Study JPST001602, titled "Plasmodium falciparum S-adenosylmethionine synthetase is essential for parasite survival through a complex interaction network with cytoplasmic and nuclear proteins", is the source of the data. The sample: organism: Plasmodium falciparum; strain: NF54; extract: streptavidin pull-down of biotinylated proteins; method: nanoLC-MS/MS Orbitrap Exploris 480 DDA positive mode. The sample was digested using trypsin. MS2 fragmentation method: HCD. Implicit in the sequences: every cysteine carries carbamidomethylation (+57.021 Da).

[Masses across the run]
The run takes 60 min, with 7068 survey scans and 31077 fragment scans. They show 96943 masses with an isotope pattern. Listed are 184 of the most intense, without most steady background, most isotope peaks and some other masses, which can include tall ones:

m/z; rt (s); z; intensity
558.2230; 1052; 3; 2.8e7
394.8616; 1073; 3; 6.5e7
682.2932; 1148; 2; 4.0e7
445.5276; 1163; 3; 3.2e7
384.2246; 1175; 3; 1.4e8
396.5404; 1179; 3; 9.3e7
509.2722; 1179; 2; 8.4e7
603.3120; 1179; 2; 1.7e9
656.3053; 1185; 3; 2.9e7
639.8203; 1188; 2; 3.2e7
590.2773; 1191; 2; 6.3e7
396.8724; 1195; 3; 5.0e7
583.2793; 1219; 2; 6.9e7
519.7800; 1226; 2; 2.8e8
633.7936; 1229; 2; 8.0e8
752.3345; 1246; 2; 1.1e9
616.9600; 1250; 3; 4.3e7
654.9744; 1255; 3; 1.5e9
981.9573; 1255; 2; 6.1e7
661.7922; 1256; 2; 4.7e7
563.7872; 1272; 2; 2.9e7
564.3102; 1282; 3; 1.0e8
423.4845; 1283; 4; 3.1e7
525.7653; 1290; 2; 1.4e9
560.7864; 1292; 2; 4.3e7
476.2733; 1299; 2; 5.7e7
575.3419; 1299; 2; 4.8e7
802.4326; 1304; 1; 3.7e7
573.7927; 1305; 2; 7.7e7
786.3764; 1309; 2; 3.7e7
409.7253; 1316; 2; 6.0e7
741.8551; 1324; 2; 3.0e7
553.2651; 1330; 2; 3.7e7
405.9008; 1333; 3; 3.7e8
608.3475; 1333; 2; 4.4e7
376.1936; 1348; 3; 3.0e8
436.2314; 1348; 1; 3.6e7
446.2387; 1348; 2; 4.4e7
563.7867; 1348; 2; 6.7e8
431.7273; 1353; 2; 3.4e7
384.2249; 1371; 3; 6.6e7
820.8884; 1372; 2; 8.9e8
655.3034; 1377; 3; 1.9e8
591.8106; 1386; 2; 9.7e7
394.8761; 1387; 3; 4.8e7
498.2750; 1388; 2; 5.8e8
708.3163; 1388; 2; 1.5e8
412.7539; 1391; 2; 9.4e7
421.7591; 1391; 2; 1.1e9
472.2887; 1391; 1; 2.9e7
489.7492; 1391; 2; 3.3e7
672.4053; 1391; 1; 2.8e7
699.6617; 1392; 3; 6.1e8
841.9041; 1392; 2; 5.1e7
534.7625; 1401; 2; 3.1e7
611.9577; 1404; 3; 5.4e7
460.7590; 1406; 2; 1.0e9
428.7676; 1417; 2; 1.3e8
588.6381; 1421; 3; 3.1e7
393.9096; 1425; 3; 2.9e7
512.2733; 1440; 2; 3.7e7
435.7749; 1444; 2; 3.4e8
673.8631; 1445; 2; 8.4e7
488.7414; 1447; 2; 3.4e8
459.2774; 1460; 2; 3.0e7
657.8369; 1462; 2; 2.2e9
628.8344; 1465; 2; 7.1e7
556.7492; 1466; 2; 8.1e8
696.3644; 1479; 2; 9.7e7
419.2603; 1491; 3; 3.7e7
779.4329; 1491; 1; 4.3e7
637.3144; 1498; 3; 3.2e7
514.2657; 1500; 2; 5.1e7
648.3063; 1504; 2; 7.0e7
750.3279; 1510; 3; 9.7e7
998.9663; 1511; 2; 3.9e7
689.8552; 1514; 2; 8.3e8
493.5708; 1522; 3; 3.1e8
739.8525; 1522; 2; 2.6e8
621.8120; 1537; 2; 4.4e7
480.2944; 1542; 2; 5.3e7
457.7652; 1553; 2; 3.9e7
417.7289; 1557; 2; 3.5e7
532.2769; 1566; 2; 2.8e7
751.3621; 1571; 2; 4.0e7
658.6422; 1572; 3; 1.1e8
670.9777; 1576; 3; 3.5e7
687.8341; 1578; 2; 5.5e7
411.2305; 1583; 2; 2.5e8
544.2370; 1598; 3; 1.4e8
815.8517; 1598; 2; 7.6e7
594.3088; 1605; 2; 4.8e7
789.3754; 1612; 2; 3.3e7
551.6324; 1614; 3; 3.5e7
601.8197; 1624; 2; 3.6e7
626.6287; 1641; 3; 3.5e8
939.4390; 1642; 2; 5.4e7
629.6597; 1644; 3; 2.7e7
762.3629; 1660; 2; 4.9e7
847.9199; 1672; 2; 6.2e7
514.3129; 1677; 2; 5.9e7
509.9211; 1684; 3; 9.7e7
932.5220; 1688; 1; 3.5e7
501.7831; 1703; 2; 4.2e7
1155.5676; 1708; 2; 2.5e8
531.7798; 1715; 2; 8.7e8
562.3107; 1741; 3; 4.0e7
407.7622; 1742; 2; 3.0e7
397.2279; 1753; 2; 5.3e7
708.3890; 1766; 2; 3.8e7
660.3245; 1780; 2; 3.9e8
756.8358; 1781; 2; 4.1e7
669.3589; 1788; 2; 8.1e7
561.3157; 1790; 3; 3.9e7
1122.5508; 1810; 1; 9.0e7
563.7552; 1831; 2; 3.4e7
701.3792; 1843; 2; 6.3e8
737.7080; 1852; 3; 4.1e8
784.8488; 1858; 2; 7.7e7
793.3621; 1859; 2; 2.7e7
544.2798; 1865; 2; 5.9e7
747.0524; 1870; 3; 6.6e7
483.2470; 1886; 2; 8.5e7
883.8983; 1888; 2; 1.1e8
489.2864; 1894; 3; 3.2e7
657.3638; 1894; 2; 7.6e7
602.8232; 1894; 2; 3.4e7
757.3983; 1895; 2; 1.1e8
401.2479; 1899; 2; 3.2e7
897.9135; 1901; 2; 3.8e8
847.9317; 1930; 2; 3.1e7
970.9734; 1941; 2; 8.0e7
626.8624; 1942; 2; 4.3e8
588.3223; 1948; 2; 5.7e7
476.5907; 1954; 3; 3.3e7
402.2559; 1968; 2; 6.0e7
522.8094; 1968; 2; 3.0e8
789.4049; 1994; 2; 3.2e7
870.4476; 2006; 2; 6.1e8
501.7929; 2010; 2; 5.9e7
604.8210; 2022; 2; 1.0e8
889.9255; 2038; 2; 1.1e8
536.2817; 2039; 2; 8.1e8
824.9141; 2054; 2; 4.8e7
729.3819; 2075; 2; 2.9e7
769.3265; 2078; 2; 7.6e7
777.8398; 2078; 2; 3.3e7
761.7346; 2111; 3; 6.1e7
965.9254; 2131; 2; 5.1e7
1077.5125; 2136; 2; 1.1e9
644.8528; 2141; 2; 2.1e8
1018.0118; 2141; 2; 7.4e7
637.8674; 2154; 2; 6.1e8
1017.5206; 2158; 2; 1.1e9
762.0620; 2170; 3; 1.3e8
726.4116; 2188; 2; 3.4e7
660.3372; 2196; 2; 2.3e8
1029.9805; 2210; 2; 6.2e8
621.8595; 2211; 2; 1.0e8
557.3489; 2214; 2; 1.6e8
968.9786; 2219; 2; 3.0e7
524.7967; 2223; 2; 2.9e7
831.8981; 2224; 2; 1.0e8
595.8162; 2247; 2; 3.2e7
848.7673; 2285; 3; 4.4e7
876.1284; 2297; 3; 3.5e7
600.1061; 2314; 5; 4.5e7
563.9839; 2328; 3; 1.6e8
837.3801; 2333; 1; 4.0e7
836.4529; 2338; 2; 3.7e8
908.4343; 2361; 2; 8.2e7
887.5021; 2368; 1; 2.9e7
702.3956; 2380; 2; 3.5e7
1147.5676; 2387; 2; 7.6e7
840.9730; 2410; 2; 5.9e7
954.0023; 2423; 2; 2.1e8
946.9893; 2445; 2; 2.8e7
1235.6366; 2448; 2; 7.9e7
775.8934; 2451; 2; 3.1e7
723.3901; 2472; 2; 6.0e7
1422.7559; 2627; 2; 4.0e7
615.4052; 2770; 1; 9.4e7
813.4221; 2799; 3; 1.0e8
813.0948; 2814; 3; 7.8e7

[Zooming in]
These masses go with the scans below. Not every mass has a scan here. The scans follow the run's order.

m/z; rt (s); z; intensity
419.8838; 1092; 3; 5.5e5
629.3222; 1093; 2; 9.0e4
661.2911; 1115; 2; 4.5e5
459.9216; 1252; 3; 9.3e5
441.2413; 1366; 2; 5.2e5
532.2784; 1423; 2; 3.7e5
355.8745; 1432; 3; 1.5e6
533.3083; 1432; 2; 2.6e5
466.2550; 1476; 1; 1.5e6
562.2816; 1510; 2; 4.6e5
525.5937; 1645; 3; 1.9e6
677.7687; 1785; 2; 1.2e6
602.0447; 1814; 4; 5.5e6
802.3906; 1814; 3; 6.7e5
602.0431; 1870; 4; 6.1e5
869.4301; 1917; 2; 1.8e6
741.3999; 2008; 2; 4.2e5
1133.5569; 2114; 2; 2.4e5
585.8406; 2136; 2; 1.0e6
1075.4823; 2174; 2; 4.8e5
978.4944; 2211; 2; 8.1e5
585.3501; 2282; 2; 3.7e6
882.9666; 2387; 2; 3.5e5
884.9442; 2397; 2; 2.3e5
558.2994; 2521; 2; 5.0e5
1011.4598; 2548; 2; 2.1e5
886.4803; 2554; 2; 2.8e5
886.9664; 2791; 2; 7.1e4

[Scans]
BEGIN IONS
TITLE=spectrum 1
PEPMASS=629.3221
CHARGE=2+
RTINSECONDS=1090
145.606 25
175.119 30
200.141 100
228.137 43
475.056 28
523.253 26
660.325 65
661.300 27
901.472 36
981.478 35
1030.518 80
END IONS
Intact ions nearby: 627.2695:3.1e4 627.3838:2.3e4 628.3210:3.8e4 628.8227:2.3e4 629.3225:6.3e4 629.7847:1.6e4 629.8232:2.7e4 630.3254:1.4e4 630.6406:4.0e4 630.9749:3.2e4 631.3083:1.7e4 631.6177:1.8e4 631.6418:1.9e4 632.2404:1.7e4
Candidate peptides:
1. NIEQIHNYAR, probability 0.99
What each peak is:
m/z 175.119: y1+
m/z 200.141: a2+
m/z 228.137: b2+
m/z 523.253: y4+
m/z 660.325: y5+
m/z 901.472: y7+
m/z 1030.518: y8+

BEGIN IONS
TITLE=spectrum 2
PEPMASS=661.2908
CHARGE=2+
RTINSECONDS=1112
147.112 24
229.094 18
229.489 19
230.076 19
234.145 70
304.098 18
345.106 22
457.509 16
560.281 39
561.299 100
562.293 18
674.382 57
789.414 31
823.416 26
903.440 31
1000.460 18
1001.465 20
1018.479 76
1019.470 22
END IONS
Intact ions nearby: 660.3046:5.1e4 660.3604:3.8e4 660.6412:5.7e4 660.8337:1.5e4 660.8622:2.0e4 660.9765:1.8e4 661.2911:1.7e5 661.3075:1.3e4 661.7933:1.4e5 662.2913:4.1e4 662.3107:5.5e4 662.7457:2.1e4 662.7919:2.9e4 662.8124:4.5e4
Candidate peptides:
1. DGMDNDINNVSK, probability 0.99
What each peak is:
m/z 147.112: y1+
m/z 229.094: int NN
m/z 230.076: int DN
m/z 234.145: y2+
m/z 304.098: b3+
m/z 345.106: int DND
m/z 561.299: y5+
m/z 674.382: y6+
m/z 789.414: y7+
m/z 903.440: y8+
m/z 1000.460: y9-H2O+
m/z 1001.465: y9-NH3+
m/z 1018.479: y9+

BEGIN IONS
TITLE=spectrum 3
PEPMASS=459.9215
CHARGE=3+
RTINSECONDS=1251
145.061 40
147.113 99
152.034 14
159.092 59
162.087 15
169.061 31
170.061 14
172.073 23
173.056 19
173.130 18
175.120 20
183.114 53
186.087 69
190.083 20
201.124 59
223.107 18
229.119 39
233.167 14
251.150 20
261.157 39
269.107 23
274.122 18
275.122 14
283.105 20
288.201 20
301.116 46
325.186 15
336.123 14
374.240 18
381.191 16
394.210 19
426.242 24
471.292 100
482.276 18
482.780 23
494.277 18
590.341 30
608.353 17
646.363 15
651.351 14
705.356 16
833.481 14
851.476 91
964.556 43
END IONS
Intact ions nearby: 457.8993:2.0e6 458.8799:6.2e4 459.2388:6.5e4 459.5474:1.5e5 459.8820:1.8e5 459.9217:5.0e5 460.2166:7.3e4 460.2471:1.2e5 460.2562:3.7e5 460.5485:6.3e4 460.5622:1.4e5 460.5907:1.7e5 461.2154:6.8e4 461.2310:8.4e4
Candidate peptides:
1. LDGQIGSVHPINK, probability 0.99
What each peak is:
m/z 145.061: int GS
m/z 147.113: y1+
m/z 173.056: int DG
m/z 186.087: int GQ
m/z 201.124: a2+
m/z 229.119: b2+
m/z 261.157: y2+
m/z 301.116: int DGQ
m/z 325.186: int PIN
m/z 374.240: y3+
m/z 381.191: int GSVH
m/z 426.242: y8++
m/z 471.292: y4+
m/z 482.780: y9++
m/z 608.353: y5+
m/z 851.476: y8+
m/z 964.556: y9+

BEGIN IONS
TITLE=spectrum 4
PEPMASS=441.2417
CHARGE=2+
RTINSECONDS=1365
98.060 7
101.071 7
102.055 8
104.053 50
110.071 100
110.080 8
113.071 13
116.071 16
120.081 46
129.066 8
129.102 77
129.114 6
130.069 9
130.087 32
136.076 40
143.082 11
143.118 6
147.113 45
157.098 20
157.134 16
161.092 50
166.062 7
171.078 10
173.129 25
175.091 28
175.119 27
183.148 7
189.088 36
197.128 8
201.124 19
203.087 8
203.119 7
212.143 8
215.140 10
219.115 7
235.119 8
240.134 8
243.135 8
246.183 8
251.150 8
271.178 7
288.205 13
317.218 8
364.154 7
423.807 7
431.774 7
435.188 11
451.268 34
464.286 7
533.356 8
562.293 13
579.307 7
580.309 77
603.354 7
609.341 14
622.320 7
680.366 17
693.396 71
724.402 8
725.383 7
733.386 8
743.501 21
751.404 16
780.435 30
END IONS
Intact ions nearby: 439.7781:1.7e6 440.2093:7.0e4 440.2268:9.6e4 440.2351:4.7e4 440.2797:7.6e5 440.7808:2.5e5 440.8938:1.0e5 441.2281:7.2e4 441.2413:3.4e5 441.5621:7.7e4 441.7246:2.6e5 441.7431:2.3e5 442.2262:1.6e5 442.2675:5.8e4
Candidate peptides:
1. TSLEYIR, probability 0.99
What each peak is:
m/z 102.055: E immonium
m/z 129.114: R immonium
m/z 136.076: Y immonium
m/z 161.092: a2+
m/z 171.078: b2-H2O+
m/z 175.119: y1+
m/z 189.088: b2+
m/z 271.178: y2-NH3+
m/z 288.205: y2+
m/z 451.268: y3+
m/z 580.309: y4+
m/z 693.396: y5+
m/z 780.435: y6+

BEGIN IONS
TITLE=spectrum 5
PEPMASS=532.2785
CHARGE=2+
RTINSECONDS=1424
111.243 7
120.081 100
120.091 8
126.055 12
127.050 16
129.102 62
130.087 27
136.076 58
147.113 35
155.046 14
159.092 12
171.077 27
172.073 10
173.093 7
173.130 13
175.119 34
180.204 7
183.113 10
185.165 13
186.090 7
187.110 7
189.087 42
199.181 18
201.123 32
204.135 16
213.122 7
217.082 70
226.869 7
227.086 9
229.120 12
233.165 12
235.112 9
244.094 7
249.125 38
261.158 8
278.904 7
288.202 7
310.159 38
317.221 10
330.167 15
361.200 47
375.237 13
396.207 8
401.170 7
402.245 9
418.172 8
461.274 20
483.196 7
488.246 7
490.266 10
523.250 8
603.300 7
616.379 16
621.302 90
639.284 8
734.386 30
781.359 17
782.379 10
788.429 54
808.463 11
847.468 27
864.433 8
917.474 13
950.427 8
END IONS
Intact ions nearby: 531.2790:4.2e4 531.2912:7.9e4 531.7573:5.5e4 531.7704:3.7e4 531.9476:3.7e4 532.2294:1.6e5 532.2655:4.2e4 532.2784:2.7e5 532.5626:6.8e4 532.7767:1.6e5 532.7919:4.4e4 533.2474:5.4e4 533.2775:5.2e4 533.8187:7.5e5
Candidate peptides:
1. SELICGSLGK, probability 0.99
What each peak is:
m/z 129.102: y1-H2O+
m/z 130.087: y1-NH3+
m/z 147.113: y1+
m/z 187.110: y2-NH3+
m/z 189.087: a2+
m/z 204.135: y2+
m/z 217.082: b2+
m/z 317.221: y3+
m/z 330.167: b3+
m/z 461.274: y5+
m/z 603.300: y6-H2O+
m/z 621.302: y6+
m/z 734.386: y7+
m/z 847.468: y8+

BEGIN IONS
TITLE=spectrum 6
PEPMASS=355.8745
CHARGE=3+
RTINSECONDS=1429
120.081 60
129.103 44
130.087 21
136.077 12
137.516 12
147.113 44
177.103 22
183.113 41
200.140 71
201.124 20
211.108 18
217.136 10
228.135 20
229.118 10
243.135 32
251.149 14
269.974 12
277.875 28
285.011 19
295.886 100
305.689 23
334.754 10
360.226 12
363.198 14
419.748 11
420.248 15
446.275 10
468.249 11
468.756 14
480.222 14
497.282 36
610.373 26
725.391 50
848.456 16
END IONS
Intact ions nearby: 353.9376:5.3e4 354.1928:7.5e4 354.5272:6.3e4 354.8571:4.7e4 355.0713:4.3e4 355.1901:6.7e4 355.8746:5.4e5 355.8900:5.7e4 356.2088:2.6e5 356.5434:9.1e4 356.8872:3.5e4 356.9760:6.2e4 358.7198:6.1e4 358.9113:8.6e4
Candidate peptides:
1. LNLDIHNVK, probability 0.99
What each peak is:
m/z 129.103: y1-H2O+
m/z 130.087: y1-NH3+
m/z 147.113: y1+
m/z 200.140: a2+
m/z 201.124: int LD-CO
m/z 211.108: b2-NH3+
m/z 228.135: b2+
m/z 229.118: int LD
m/z 251.149: int IH
m/z 305.689: y5++
m/z 360.226: y3+
m/z 363.198: y6++
m/z 419.748: y7++
m/z 468.249: y8-NH3++
m/z 480.222: int DIHN
m/z 497.282: y4+
m/z 610.373: y5+
m/z 725.391: y6+

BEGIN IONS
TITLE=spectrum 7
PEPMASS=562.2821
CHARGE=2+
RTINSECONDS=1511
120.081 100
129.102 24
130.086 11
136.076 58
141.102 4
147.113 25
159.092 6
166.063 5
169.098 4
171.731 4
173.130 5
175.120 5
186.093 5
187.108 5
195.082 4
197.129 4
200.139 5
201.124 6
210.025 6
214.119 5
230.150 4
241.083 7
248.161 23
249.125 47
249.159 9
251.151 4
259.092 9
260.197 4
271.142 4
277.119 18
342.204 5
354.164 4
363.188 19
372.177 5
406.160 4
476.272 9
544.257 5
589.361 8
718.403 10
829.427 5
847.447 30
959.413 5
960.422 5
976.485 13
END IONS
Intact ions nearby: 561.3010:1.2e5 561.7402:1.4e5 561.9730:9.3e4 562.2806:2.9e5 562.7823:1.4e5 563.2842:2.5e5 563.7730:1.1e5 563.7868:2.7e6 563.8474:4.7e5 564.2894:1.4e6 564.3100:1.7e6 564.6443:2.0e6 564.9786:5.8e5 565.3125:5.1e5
Candidate peptides:
1. FEEELIDTK, probability 0.99
What each peak is:
m/z 120.081: F immonium
m/z 129.102: y1-H2O+
m/z 130.086: y1-NH3+
m/z 147.113: y1+
m/z 230.150: y2-H2O+
m/z 241.083: int EE-H2O
m/z 248.161: y2+
m/z 249.125: a2+
m/z 259.092: int EE
m/z 277.119: b2+
m/z 342.204: int LID
m/z 363.188: y3+
m/z 372.177: int EEL
m/z 406.160: b3+
m/z 476.272: y4+
m/z 589.361: y5+
m/z 718.403: y6+
m/z 829.427: y7-H2O+
m/z 847.447: y7+
m/z 976.485: y8+

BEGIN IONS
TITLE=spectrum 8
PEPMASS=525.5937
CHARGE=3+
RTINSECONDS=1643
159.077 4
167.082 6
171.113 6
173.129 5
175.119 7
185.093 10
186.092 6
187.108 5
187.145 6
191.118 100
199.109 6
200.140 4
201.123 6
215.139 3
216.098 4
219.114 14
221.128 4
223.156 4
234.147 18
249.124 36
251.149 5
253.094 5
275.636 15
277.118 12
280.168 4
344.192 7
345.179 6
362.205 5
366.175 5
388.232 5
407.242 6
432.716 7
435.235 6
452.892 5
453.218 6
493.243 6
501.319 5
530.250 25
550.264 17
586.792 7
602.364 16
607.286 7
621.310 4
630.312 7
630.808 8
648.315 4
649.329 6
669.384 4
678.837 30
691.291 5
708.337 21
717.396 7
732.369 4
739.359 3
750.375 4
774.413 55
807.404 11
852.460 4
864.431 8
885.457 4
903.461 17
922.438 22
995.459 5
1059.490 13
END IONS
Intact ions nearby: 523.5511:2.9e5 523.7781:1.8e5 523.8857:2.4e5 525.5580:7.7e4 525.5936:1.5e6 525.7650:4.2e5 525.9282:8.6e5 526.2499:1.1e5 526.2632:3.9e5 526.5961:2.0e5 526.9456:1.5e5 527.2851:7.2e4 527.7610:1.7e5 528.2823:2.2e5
Candidate peptides:
1. AFPSLHDVTNMQSK, probability 0.99
What each peak is:
m/z 167.082: int PS-H2O
m/z 173.129: int SL-CO
m/z 185.093: int PS
m/z 191.118: a2+
m/z 201.123: int SL
m/z 216.098: int TN
m/z 219.114: b2+
m/z 223.156: int LH-CO
m/z 234.147: y2+
m/z 251.149: int LH
m/z 253.094: int HD
m/z 344.192: y3-H2O+
m/z 345.179: y3-NH3+
m/z 362.205: y3+
m/z 435.235: int PSLH
m/z 452.892: y12+++
m/z 493.243: y4+
m/z 530.250: y9++
m/z 550.264: int PSLHD
m/z 586.792: y10++
m/z 607.286: y5+
m/z 621.310: y11-H2O++
m/z 630.312: y11++
m/z 630.808: y11++ 13C
m/z 649.329: int PSLHDV
m/z 678.837: y12++
m/z 708.337: y6+
m/z 807.404: y7+
m/z 922.438: y8+
m/z 1059.490: y9+

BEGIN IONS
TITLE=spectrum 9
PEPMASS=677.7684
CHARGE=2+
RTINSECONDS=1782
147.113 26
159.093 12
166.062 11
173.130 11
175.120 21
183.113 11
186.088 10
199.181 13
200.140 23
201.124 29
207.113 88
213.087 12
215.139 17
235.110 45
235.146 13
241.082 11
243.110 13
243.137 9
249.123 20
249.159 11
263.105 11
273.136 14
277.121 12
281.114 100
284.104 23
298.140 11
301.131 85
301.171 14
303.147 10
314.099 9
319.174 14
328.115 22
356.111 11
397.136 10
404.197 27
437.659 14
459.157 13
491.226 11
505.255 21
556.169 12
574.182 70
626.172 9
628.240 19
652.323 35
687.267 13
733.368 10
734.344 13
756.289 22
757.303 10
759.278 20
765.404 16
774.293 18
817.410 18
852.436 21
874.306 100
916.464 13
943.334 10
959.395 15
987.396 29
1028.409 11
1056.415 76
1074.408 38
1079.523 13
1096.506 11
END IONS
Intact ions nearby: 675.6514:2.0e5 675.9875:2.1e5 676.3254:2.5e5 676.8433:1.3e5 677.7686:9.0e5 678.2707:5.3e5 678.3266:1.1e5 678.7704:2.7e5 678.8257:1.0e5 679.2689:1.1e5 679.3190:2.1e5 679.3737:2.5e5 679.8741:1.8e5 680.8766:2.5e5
Candidate peptides:
1. YHPDDMDLSFD, probability 0.99
What each peak is:
m/z 263.105: y2-H2O+
m/z 273.136: a2+
m/z 281.114: y2+
m/z 301.131: b2+
m/z 328.115: int PDD
m/z 437.659: b7++
m/z 459.157: int PDDM
m/z 574.182: int PDDMD
m/z 628.240: b5+
m/z 687.267: int PDDMDL
m/z 759.278: b6+
m/z 874.306: b7+
m/z 959.395: a8+
m/z 987.396: b8+
m/z 1056.415: b9-H2O+

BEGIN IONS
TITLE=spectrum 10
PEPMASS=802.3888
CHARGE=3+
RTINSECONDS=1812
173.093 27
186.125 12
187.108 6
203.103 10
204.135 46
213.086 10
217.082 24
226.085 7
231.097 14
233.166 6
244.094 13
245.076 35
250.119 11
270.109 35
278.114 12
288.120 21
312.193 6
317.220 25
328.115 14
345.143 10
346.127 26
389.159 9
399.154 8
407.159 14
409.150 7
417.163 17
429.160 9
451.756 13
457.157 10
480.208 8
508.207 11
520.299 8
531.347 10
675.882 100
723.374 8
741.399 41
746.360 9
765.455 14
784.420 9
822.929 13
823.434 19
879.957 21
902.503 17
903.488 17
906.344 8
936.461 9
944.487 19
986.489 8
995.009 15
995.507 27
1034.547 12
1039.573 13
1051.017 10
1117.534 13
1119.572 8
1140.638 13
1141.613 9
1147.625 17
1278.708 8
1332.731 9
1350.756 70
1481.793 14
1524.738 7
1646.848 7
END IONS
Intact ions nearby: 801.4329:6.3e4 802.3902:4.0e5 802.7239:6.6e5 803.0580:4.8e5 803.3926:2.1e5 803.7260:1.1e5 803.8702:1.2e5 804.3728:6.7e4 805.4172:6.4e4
Candidate peptides:
1. ATDETENYMPLTHHYATLLGK, probability 0.99
What each peak is:
m/z 173.093: b2+
m/z 186.125: y2-H2O+
m/z 187.108: y2-NH3+
m/z 203.103: int ET-CO
m/z 204.135: y2+
m/z 213.086: int ET-H2O
m/z 217.082: int TD
m/z 226.085: int EN-H2O
m/z 231.097: int ET
m/z 244.094: int EN
m/z 245.076: int DE
m/z 250.119: int NY-CO
m/z 270.109: b3-H2O+
m/z 278.114: int NY
m/z 288.120: b3+
m/z 312.193: int PLT
m/z 317.220: y3+
m/z 328.115: int TDE-H2O
m/z 345.143: int TEN
m/z 346.127: int TDE
m/z 399.154: b4-H2O+
m/z 407.159: int ENY
m/z 417.163: b4+
m/z 451.756: y8++
m/z 508.207: int TENY
m/z 531.347: y5+
m/z 675.882: y12++
m/z 741.399: y13++
m/z 765.455: y7+
m/z 822.929: y14++
m/z 823.434: y14++ 13C
m/z 879.957: y15++
m/z 902.503: y8+
m/z 906.344: b8-H2O+
m/z 944.487: y16++
m/z 986.489: y17-NH3++
m/z 995.009: y17++
m/z 995.507: y17++ 13C
m/z 1039.573: y9+
m/z 1051.017: y18-NH3++
m/z 1332.731: y12-H2O+
m/z 1350.756: y12+
m/z 1481.793: y13+

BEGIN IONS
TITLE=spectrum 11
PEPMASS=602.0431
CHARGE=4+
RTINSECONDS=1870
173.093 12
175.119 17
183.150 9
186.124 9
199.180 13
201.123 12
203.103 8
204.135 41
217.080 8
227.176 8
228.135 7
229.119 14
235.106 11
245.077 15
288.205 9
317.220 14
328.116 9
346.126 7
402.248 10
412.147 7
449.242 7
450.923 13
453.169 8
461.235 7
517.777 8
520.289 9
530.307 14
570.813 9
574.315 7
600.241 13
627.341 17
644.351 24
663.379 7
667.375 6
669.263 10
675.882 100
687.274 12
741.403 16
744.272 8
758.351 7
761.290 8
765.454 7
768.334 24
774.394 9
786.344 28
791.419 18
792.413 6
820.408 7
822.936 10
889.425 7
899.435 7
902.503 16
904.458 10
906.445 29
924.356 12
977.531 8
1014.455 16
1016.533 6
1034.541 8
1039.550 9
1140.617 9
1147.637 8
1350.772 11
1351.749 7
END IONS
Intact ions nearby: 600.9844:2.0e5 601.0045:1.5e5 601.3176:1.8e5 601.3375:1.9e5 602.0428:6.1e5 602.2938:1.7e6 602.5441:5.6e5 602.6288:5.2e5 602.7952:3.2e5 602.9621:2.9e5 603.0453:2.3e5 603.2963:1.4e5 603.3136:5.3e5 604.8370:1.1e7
Same neutral mass as scan 10, in a different charge state. Shared peaks include that scan's y2+, y3+, y7+, y8+, y12+, y12++, y13++ and y14++.
Candidate peptides:
1. ATDETENYMPLTHHYATLLGK, probability 0.99
What each peak is:
m/z 173.093: b2+
m/z 186.124: y2-H2O+
m/z 204.135: y2+
m/z 317.220: y3+
m/z 328.116: int TDE-H2O
m/z 346.126: int TDE
m/z 449.242: int YATL
m/z 450.923: y12+++
m/z 520.289: y9++
m/z 570.813: y10++
m/z 667.375: y12-NH3++
m/z 675.882: y12++
m/z 741.403: y13++
m/z 744.272: b7-NH3+
m/z 761.290: b7+
m/z 765.454: y7+
m/z 822.936: y14++
m/z 902.503: y8+
m/z 924.356: b8+
m/z 1140.617: y10+
m/z 1350.772: y12+

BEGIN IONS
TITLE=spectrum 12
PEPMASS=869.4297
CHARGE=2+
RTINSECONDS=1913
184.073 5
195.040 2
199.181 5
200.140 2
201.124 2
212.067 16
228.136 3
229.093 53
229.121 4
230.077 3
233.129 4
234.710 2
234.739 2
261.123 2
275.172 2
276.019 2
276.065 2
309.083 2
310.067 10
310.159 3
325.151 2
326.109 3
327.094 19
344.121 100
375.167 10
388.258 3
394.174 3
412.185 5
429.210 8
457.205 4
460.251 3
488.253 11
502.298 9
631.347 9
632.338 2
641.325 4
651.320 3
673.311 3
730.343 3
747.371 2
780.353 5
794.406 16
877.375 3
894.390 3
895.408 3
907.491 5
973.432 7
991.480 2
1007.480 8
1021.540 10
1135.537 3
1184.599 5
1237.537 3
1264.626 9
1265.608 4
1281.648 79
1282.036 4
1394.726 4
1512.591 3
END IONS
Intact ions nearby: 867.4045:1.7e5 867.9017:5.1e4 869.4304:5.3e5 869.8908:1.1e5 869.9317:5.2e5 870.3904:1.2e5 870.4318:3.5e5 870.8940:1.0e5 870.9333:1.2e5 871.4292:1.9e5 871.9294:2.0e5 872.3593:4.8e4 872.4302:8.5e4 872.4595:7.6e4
Candidate peptides:
1. NNDIPYNIYENLQK, probability 0.99
What each peak is:
m/z 200.140: int NI-CO
m/z 201.124: int DI-CO
m/z 212.067: b2-NH3+
m/z 228.136: int NI
m/z 229.093: b2+
m/z 229.121: int DI
m/z 230.077: int ND
m/z 233.129: int PY-CO
m/z 261.123: int PY
m/z 275.172: y2+
m/z 326.109: b3-H2O+
m/z 327.094: b3-NH3+
m/z 344.121: b3+
m/z 375.167: int PYN
m/z 388.258: y3+
m/z 429.210: a4+
m/z 457.205: b4+
m/z 488.253: int IPYN
m/z 502.298: y4+
m/z 631.347: y5+
m/z 641.325: y10++
m/z 780.353: int PYNIYE
m/z 794.406: y6+
m/z 907.491: y7+
m/z 1021.540: y8+
m/z 1184.599: y9+
m/z 1264.626: y10-NH3+
m/z 1281.648: y10+
m/z 1394.726: y11+

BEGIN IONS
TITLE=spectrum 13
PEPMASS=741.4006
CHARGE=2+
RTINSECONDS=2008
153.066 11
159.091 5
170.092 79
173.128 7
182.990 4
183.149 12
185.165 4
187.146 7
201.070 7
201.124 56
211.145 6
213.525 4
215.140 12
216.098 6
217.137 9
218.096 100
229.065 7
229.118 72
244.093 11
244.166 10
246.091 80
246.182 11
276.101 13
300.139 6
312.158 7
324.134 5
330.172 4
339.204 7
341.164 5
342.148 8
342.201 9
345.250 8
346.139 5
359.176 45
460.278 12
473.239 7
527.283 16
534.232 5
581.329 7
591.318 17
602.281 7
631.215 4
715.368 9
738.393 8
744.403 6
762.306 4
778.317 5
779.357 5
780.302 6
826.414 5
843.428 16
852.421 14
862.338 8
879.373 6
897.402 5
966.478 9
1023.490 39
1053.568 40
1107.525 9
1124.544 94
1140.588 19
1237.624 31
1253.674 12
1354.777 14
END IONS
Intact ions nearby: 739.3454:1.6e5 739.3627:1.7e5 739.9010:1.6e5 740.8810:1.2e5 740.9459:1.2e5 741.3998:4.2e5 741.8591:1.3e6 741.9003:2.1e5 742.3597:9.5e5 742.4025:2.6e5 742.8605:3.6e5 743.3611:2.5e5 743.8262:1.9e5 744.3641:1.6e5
Candidate peptides:
1. VELSPIQIEYYK, probability 0.99
What each peak is:
m/z 201.124: a2+
m/z 229.118: b2+
m/z 339.204: int PIQ
m/z 342.201: b3+
m/z 473.239: y3+
m/z 527.283: y8++
m/z 581.329: int PIQIE
m/z 602.281: y4+
m/z 715.368: y5+
m/z 843.428: y6+
m/z 1053.568: y8+
m/z 1140.588: y9+
m/z 1253.674: y10+

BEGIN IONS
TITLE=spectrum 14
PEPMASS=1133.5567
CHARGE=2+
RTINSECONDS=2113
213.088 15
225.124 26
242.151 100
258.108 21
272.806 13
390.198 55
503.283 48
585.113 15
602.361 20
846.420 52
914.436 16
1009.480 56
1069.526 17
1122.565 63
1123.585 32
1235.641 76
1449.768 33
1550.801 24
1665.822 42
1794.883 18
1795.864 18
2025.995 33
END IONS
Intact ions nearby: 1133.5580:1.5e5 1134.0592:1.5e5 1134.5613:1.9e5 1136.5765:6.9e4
Candidate peptides:
1. IQETEDTDVLLYDEVINEK, probability 0.99
What each peak is:
m/z 225.124: b2-NH3+
m/z 242.151: b2+
m/z 258.108: int QE
m/z 390.198: y3+
m/z 503.283: y4+
m/z 602.361: y5+
m/z 846.420: y7+
m/z 1009.480: y8+
m/z 1122.565: y9+
m/z 1235.641: y10+
m/z 1449.768: y12+
m/z 1550.801: y13+
m/z 1665.822: y14+
m/z 1794.883: y15+

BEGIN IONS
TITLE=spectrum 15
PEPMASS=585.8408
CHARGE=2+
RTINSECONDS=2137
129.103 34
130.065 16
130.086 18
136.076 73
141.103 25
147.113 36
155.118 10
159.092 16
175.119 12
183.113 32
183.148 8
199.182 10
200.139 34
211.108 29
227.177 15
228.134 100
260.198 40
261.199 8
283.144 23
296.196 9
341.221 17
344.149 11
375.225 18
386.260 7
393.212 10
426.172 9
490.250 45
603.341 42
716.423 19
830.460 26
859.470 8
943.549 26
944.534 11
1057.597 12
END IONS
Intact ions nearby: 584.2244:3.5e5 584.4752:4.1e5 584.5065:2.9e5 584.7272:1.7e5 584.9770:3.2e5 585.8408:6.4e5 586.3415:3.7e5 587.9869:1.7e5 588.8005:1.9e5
Candidate peptides:
1. LNLNLLN(+0.98)DLK, probability 0.99
What each peak is:
m/z 129.103: y1-H2O+
m/z 130.086: y1-NH3+
m/z 147.113: y1+
m/z 199.182: int LL-CO
m/z 200.139: a2+
m/z 211.108: b2-NH3+
m/z 227.177: int LL
m/z 228.134: b2+
m/z 260.198: y2+
m/z 341.221: b3+
m/z 344.149: int LN(+0.98)D
m/z 375.225: y3+
m/z 490.250: y4+
m/z 603.341: y5+
m/z 716.423: y6+
m/z 830.460: y7+
m/z 943.549: y8+
m/z 1057.597: y9+

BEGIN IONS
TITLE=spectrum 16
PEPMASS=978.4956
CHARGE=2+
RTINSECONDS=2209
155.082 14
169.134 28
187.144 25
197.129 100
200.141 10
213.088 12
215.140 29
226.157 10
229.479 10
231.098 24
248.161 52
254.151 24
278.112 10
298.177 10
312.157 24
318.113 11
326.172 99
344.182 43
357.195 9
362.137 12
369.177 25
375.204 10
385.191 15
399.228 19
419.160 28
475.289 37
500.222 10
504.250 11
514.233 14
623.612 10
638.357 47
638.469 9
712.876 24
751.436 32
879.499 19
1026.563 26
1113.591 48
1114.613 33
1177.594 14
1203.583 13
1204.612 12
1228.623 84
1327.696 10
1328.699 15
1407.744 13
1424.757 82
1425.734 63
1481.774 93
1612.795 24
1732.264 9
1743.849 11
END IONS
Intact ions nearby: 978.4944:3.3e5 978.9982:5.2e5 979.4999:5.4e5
Candidate peptides:
1. ITEMGPVDSFQLYNITK, probability 0.99
What each peak is:
m/z 155.082: int GP
m/z 187.144: a2+
m/z 197.129: b2-H2O+
m/z 213.088: int TE-H2O
m/z 215.140: b2+
m/z 231.098: int TE
m/z 248.161: y2+
m/z 254.151: int GPV
m/z 278.112: int YN
m/z 312.157: int PVD
m/z 318.113: int EMG
m/z 326.172: b3-H2O+
m/z 344.182: b3+
m/z 362.137: int TEM
m/z 369.177: int GPVD
m/z 385.191: int MGPV
m/z 419.160: int TEMG
m/z 475.289: y4+
m/z 514.233: b5-H2O+
m/z 638.357: y5+
m/z 712.876: y12++
m/z 751.436: y6+
m/z 879.499: y7+
m/z 1026.563: y8+
m/z 1113.591: y9+
m/z 1228.623: y10+
m/z 1327.696: y11+
m/z 1328.699: y11+ 13C
m/z 1424.757: y12+
m/z 1481.774: y13+
m/z 1612.795: y14+

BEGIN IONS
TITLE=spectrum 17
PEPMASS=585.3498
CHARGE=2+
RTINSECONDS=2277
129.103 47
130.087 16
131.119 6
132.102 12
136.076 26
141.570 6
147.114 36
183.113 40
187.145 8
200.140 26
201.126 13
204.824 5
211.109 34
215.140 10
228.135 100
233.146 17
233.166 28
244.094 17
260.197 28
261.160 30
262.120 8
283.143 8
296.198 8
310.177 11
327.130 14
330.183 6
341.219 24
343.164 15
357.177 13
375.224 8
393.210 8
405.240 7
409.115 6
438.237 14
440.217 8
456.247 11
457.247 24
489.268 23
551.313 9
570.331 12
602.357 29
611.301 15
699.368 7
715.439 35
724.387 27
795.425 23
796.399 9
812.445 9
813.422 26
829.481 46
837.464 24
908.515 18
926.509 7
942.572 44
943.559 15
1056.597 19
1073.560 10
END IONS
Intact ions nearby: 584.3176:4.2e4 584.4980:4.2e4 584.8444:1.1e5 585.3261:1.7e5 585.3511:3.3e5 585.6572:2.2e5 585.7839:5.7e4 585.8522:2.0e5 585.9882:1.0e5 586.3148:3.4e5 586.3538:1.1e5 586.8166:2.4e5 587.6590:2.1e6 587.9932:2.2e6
Compared with scan 15, the neutral mass is about 0.98 Da lighter. The peaks in common include that scan's b2+, b3+, y1+, y2+ and y3+. Shifted by that mass: scan 15's y4+ to 489.268, y5+ to 602.357, y6+ to 715.439, y7+ to 829.481, y8+ to 942.572.
Candidate peptides:
1. LNLNLLNDLK, probability 0.99
What each peak is:
m/z 129.103: y1-H2O+
m/z 130.087: y1-NH3+
m/z 147.114: y1+
m/z 200.140: a2+
m/z 211.109: b2-NH3+
m/z 228.135: b2+
m/z 260.197: y2+
m/z 341.219: b3+
m/z 343.164: int LND
m/z 375.224: y3+
m/z 438.237: b4-NH3+
m/z 456.247: int LLND
m/z 489.268: y4+
m/z 602.357: y5+
m/z 715.439: y6+
m/z 812.445: y7-NH3+
m/z 829.481: y7+
m/z 942.572: y8+
m/z 1056.597: y9+

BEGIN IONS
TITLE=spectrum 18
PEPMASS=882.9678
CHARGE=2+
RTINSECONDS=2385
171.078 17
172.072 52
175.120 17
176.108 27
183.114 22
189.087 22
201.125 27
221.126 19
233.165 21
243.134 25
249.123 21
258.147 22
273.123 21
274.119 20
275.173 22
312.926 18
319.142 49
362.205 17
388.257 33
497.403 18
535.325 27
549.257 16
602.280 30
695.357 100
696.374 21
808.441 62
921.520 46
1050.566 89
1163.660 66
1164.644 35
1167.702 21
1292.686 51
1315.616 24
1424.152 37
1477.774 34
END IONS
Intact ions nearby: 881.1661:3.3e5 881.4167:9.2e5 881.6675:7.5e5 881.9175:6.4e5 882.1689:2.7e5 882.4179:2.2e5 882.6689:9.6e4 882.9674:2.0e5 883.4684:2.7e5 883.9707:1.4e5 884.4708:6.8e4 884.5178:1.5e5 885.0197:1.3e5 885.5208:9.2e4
Candidate peptides:
1. ISSGQEIELICFLQK, probability 0.99
What each peak is:
m/z 183.114: b2-H2O+
m/z 201.125: b2+
m/z 243.134: int EI
m/z 258.147: y2-NH3+
m/z 273.123: int SGQ
m/z 275.173: y2+
m/z 388.257: y3+
m/z 535.325: y4+
m/z 602.280: b6+
m/z 695.357: y5+
m/z 808.441: y6+
m/z 921.520: y7+
m/z 1050.566: y8+
m/z 1163.660: y9+
m/z 1292.686: y10+
m/z 1477.774: y12+

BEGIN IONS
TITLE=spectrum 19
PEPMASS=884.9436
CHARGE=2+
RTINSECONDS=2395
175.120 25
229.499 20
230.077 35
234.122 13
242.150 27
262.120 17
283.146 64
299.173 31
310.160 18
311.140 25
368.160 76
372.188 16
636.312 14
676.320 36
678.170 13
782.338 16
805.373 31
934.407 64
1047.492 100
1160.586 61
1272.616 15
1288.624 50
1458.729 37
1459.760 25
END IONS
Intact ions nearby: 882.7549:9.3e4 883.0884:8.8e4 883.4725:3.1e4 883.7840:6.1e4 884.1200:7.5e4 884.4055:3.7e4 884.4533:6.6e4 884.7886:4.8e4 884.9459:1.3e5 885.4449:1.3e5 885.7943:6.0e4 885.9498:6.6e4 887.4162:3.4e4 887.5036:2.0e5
Candidate peptides:
1. FYGLQILEECINNR, probability 0.99
What each peak is:
m/z 175.120: y1+
m/z 242.150: int LQ
m/z 283.146: a2+
m/z 299.173: int GLQ
m/z 311.140: b2+
m/z 368.160: b3+
m/z 636.312: y10-NH3++
m/z 676.320: y5+
m/z 805.373: y6+
m/z 934.407: y7+
m/z 1047.492: y8+
m/z 1160.586: y9+
m/z 1288.624: y10+
m/z 1458.729: y12+

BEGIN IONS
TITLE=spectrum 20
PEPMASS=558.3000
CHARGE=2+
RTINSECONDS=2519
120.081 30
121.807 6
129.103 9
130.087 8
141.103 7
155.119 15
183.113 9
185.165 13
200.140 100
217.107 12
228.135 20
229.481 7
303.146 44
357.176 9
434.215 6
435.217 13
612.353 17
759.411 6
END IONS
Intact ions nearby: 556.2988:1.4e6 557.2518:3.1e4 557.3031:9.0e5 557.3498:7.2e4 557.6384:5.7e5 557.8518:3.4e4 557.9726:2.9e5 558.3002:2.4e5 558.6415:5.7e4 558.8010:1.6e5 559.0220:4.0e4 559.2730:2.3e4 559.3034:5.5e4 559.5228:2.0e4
Candidate peptides:
1. NIEFPLVHF, probability 0.99
What each peak is:
m/z 120.081: F immonium
m/z 200.140: a2+
m/z 228.135: b2+
m/z 303.146: y2+
m/z 357.176: b3+
m/z 612.353: y5+
m/z 759.411: y6+

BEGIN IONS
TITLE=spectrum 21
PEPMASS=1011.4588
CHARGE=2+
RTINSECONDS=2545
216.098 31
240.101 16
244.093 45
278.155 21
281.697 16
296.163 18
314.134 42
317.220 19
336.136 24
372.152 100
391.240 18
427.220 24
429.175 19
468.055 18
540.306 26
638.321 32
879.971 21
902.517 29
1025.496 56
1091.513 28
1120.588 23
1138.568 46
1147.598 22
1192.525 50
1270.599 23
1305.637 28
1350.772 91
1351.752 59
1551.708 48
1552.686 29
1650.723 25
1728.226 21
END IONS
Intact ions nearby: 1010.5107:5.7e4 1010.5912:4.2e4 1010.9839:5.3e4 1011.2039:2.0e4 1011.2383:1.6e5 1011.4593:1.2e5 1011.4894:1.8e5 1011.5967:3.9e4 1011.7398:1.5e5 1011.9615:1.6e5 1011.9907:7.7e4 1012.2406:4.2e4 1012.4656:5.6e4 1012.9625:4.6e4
Candidate peptides:
1. NEQVDMLTNMEYYLMK, probability 0.90
What each peak is:
m/z 216.098: a2+
m/z 244.093: b2+
m/z 278.155: y2+
m/z 372.152: b3+
m/z 391.240: y3+
m/z 1091.513: y8+
m/z 1192.525: y9+
m/z 1305.637: y10+
m/z 1551.708: y12+

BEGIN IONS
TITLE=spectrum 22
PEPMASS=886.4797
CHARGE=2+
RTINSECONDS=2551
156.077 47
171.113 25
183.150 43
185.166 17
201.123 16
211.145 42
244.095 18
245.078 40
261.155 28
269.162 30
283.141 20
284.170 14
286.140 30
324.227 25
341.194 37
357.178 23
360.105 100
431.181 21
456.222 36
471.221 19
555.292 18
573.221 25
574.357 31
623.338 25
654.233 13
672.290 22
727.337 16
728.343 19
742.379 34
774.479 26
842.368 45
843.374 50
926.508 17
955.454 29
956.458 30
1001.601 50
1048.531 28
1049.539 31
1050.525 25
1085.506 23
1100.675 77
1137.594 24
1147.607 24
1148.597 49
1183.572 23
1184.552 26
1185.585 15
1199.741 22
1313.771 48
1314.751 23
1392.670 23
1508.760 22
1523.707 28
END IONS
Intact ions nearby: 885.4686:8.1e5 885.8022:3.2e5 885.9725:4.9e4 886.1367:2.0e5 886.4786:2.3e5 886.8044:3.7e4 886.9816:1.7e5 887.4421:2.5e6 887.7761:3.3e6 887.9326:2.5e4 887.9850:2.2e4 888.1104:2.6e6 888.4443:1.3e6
Candidate peptides:
1. DEDVNVVNLSISLLNK, probability 0.99
What each peak is:
m/z 245.078: b2+
m/z 261.155: y2+
m/z 360.105: b3+
m/z 573.221: b5+
m/z 574.357: y5+
m/z 672.290: b6+
m/z 774.479: y7+
m/z 1001.601: y9+
m/z 1085.506: b10+
m/z 1100.675: y10+
m/z 1199.741: y11+
m/z 1313.771: y12+

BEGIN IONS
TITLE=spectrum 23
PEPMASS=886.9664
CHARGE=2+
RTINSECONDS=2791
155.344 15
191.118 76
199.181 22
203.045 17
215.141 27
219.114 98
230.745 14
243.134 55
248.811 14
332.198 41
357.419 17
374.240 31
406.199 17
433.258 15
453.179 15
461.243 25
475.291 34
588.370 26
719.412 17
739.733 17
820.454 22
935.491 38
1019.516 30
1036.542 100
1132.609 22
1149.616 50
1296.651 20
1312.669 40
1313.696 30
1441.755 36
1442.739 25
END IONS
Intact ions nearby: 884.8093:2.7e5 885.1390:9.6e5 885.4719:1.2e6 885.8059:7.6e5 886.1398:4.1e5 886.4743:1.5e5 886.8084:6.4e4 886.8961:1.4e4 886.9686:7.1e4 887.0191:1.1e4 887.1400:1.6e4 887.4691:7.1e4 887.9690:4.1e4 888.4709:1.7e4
Candidate peptides:
1. AFLEYLTDTMLTNLK, probability 0.99
What each peak is:
m/z 191.118: a2+
m/z 215.141: int LT
m/z 219.114: b2+
m/z 243.134: int LE
m/z 332.198: b3+
m/z 374.240: y3+
m/z 406.199: int LEY
m/z 461.243: b4+
m/z 475.291: y4+
m/z 588.370: y5+
m/z 719.412: y6+
m/z 820.454: y7+
m/z 935.491: y8+
m/z 1019.516: y9-NH3+
m/z 1036.542: y9+
m/z 1132.609: y10-NH3+
m/z 1149.616: y10+
m/z 1312.669: y11+

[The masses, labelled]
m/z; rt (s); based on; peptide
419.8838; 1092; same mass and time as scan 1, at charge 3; NIEQIHNYAR
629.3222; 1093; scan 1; NIEQIHNYAR
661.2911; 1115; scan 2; DGMDNDINNVSK
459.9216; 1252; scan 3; LDGQIGSVHPINK
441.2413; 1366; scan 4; TSLEYIR
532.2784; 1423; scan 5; SELICGSLGK
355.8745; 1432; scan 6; LNLDIHNVK
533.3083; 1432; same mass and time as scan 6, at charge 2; LNLDIHNVK
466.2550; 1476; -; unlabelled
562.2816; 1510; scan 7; FEEELIDTK
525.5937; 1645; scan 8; AFPSLHDVTNMQSK
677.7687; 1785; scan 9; YHPDDMDLSFD
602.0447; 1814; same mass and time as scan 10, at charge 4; ATDETENYMPLTHHYATLLGK
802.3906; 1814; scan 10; ATDETENYMPLTHHYATLLGK
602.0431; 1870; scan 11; ATDETENYMPLTHHYATLLGK
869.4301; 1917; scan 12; NNDIPYNIYENLQK
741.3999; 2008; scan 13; VELSPIQIEYYK
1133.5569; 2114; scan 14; IQETEDTDVLLYDEVINEK
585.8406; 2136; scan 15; LNLNLLN(+0.98)DLK
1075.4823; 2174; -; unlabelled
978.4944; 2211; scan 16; ITEMGPVDSFQLYNITK
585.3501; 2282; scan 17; LNLNLLNDLK
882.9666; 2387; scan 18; ISSGQEIELICFLQK
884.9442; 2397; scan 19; FYGLQILEECINNR
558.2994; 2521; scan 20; NIEFPLVHF
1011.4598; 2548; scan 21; NEQVDMLTNMEYYLMK
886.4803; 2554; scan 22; DEDVNVVNLSISLLNK
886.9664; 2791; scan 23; AFLEYLTDTMLTNLK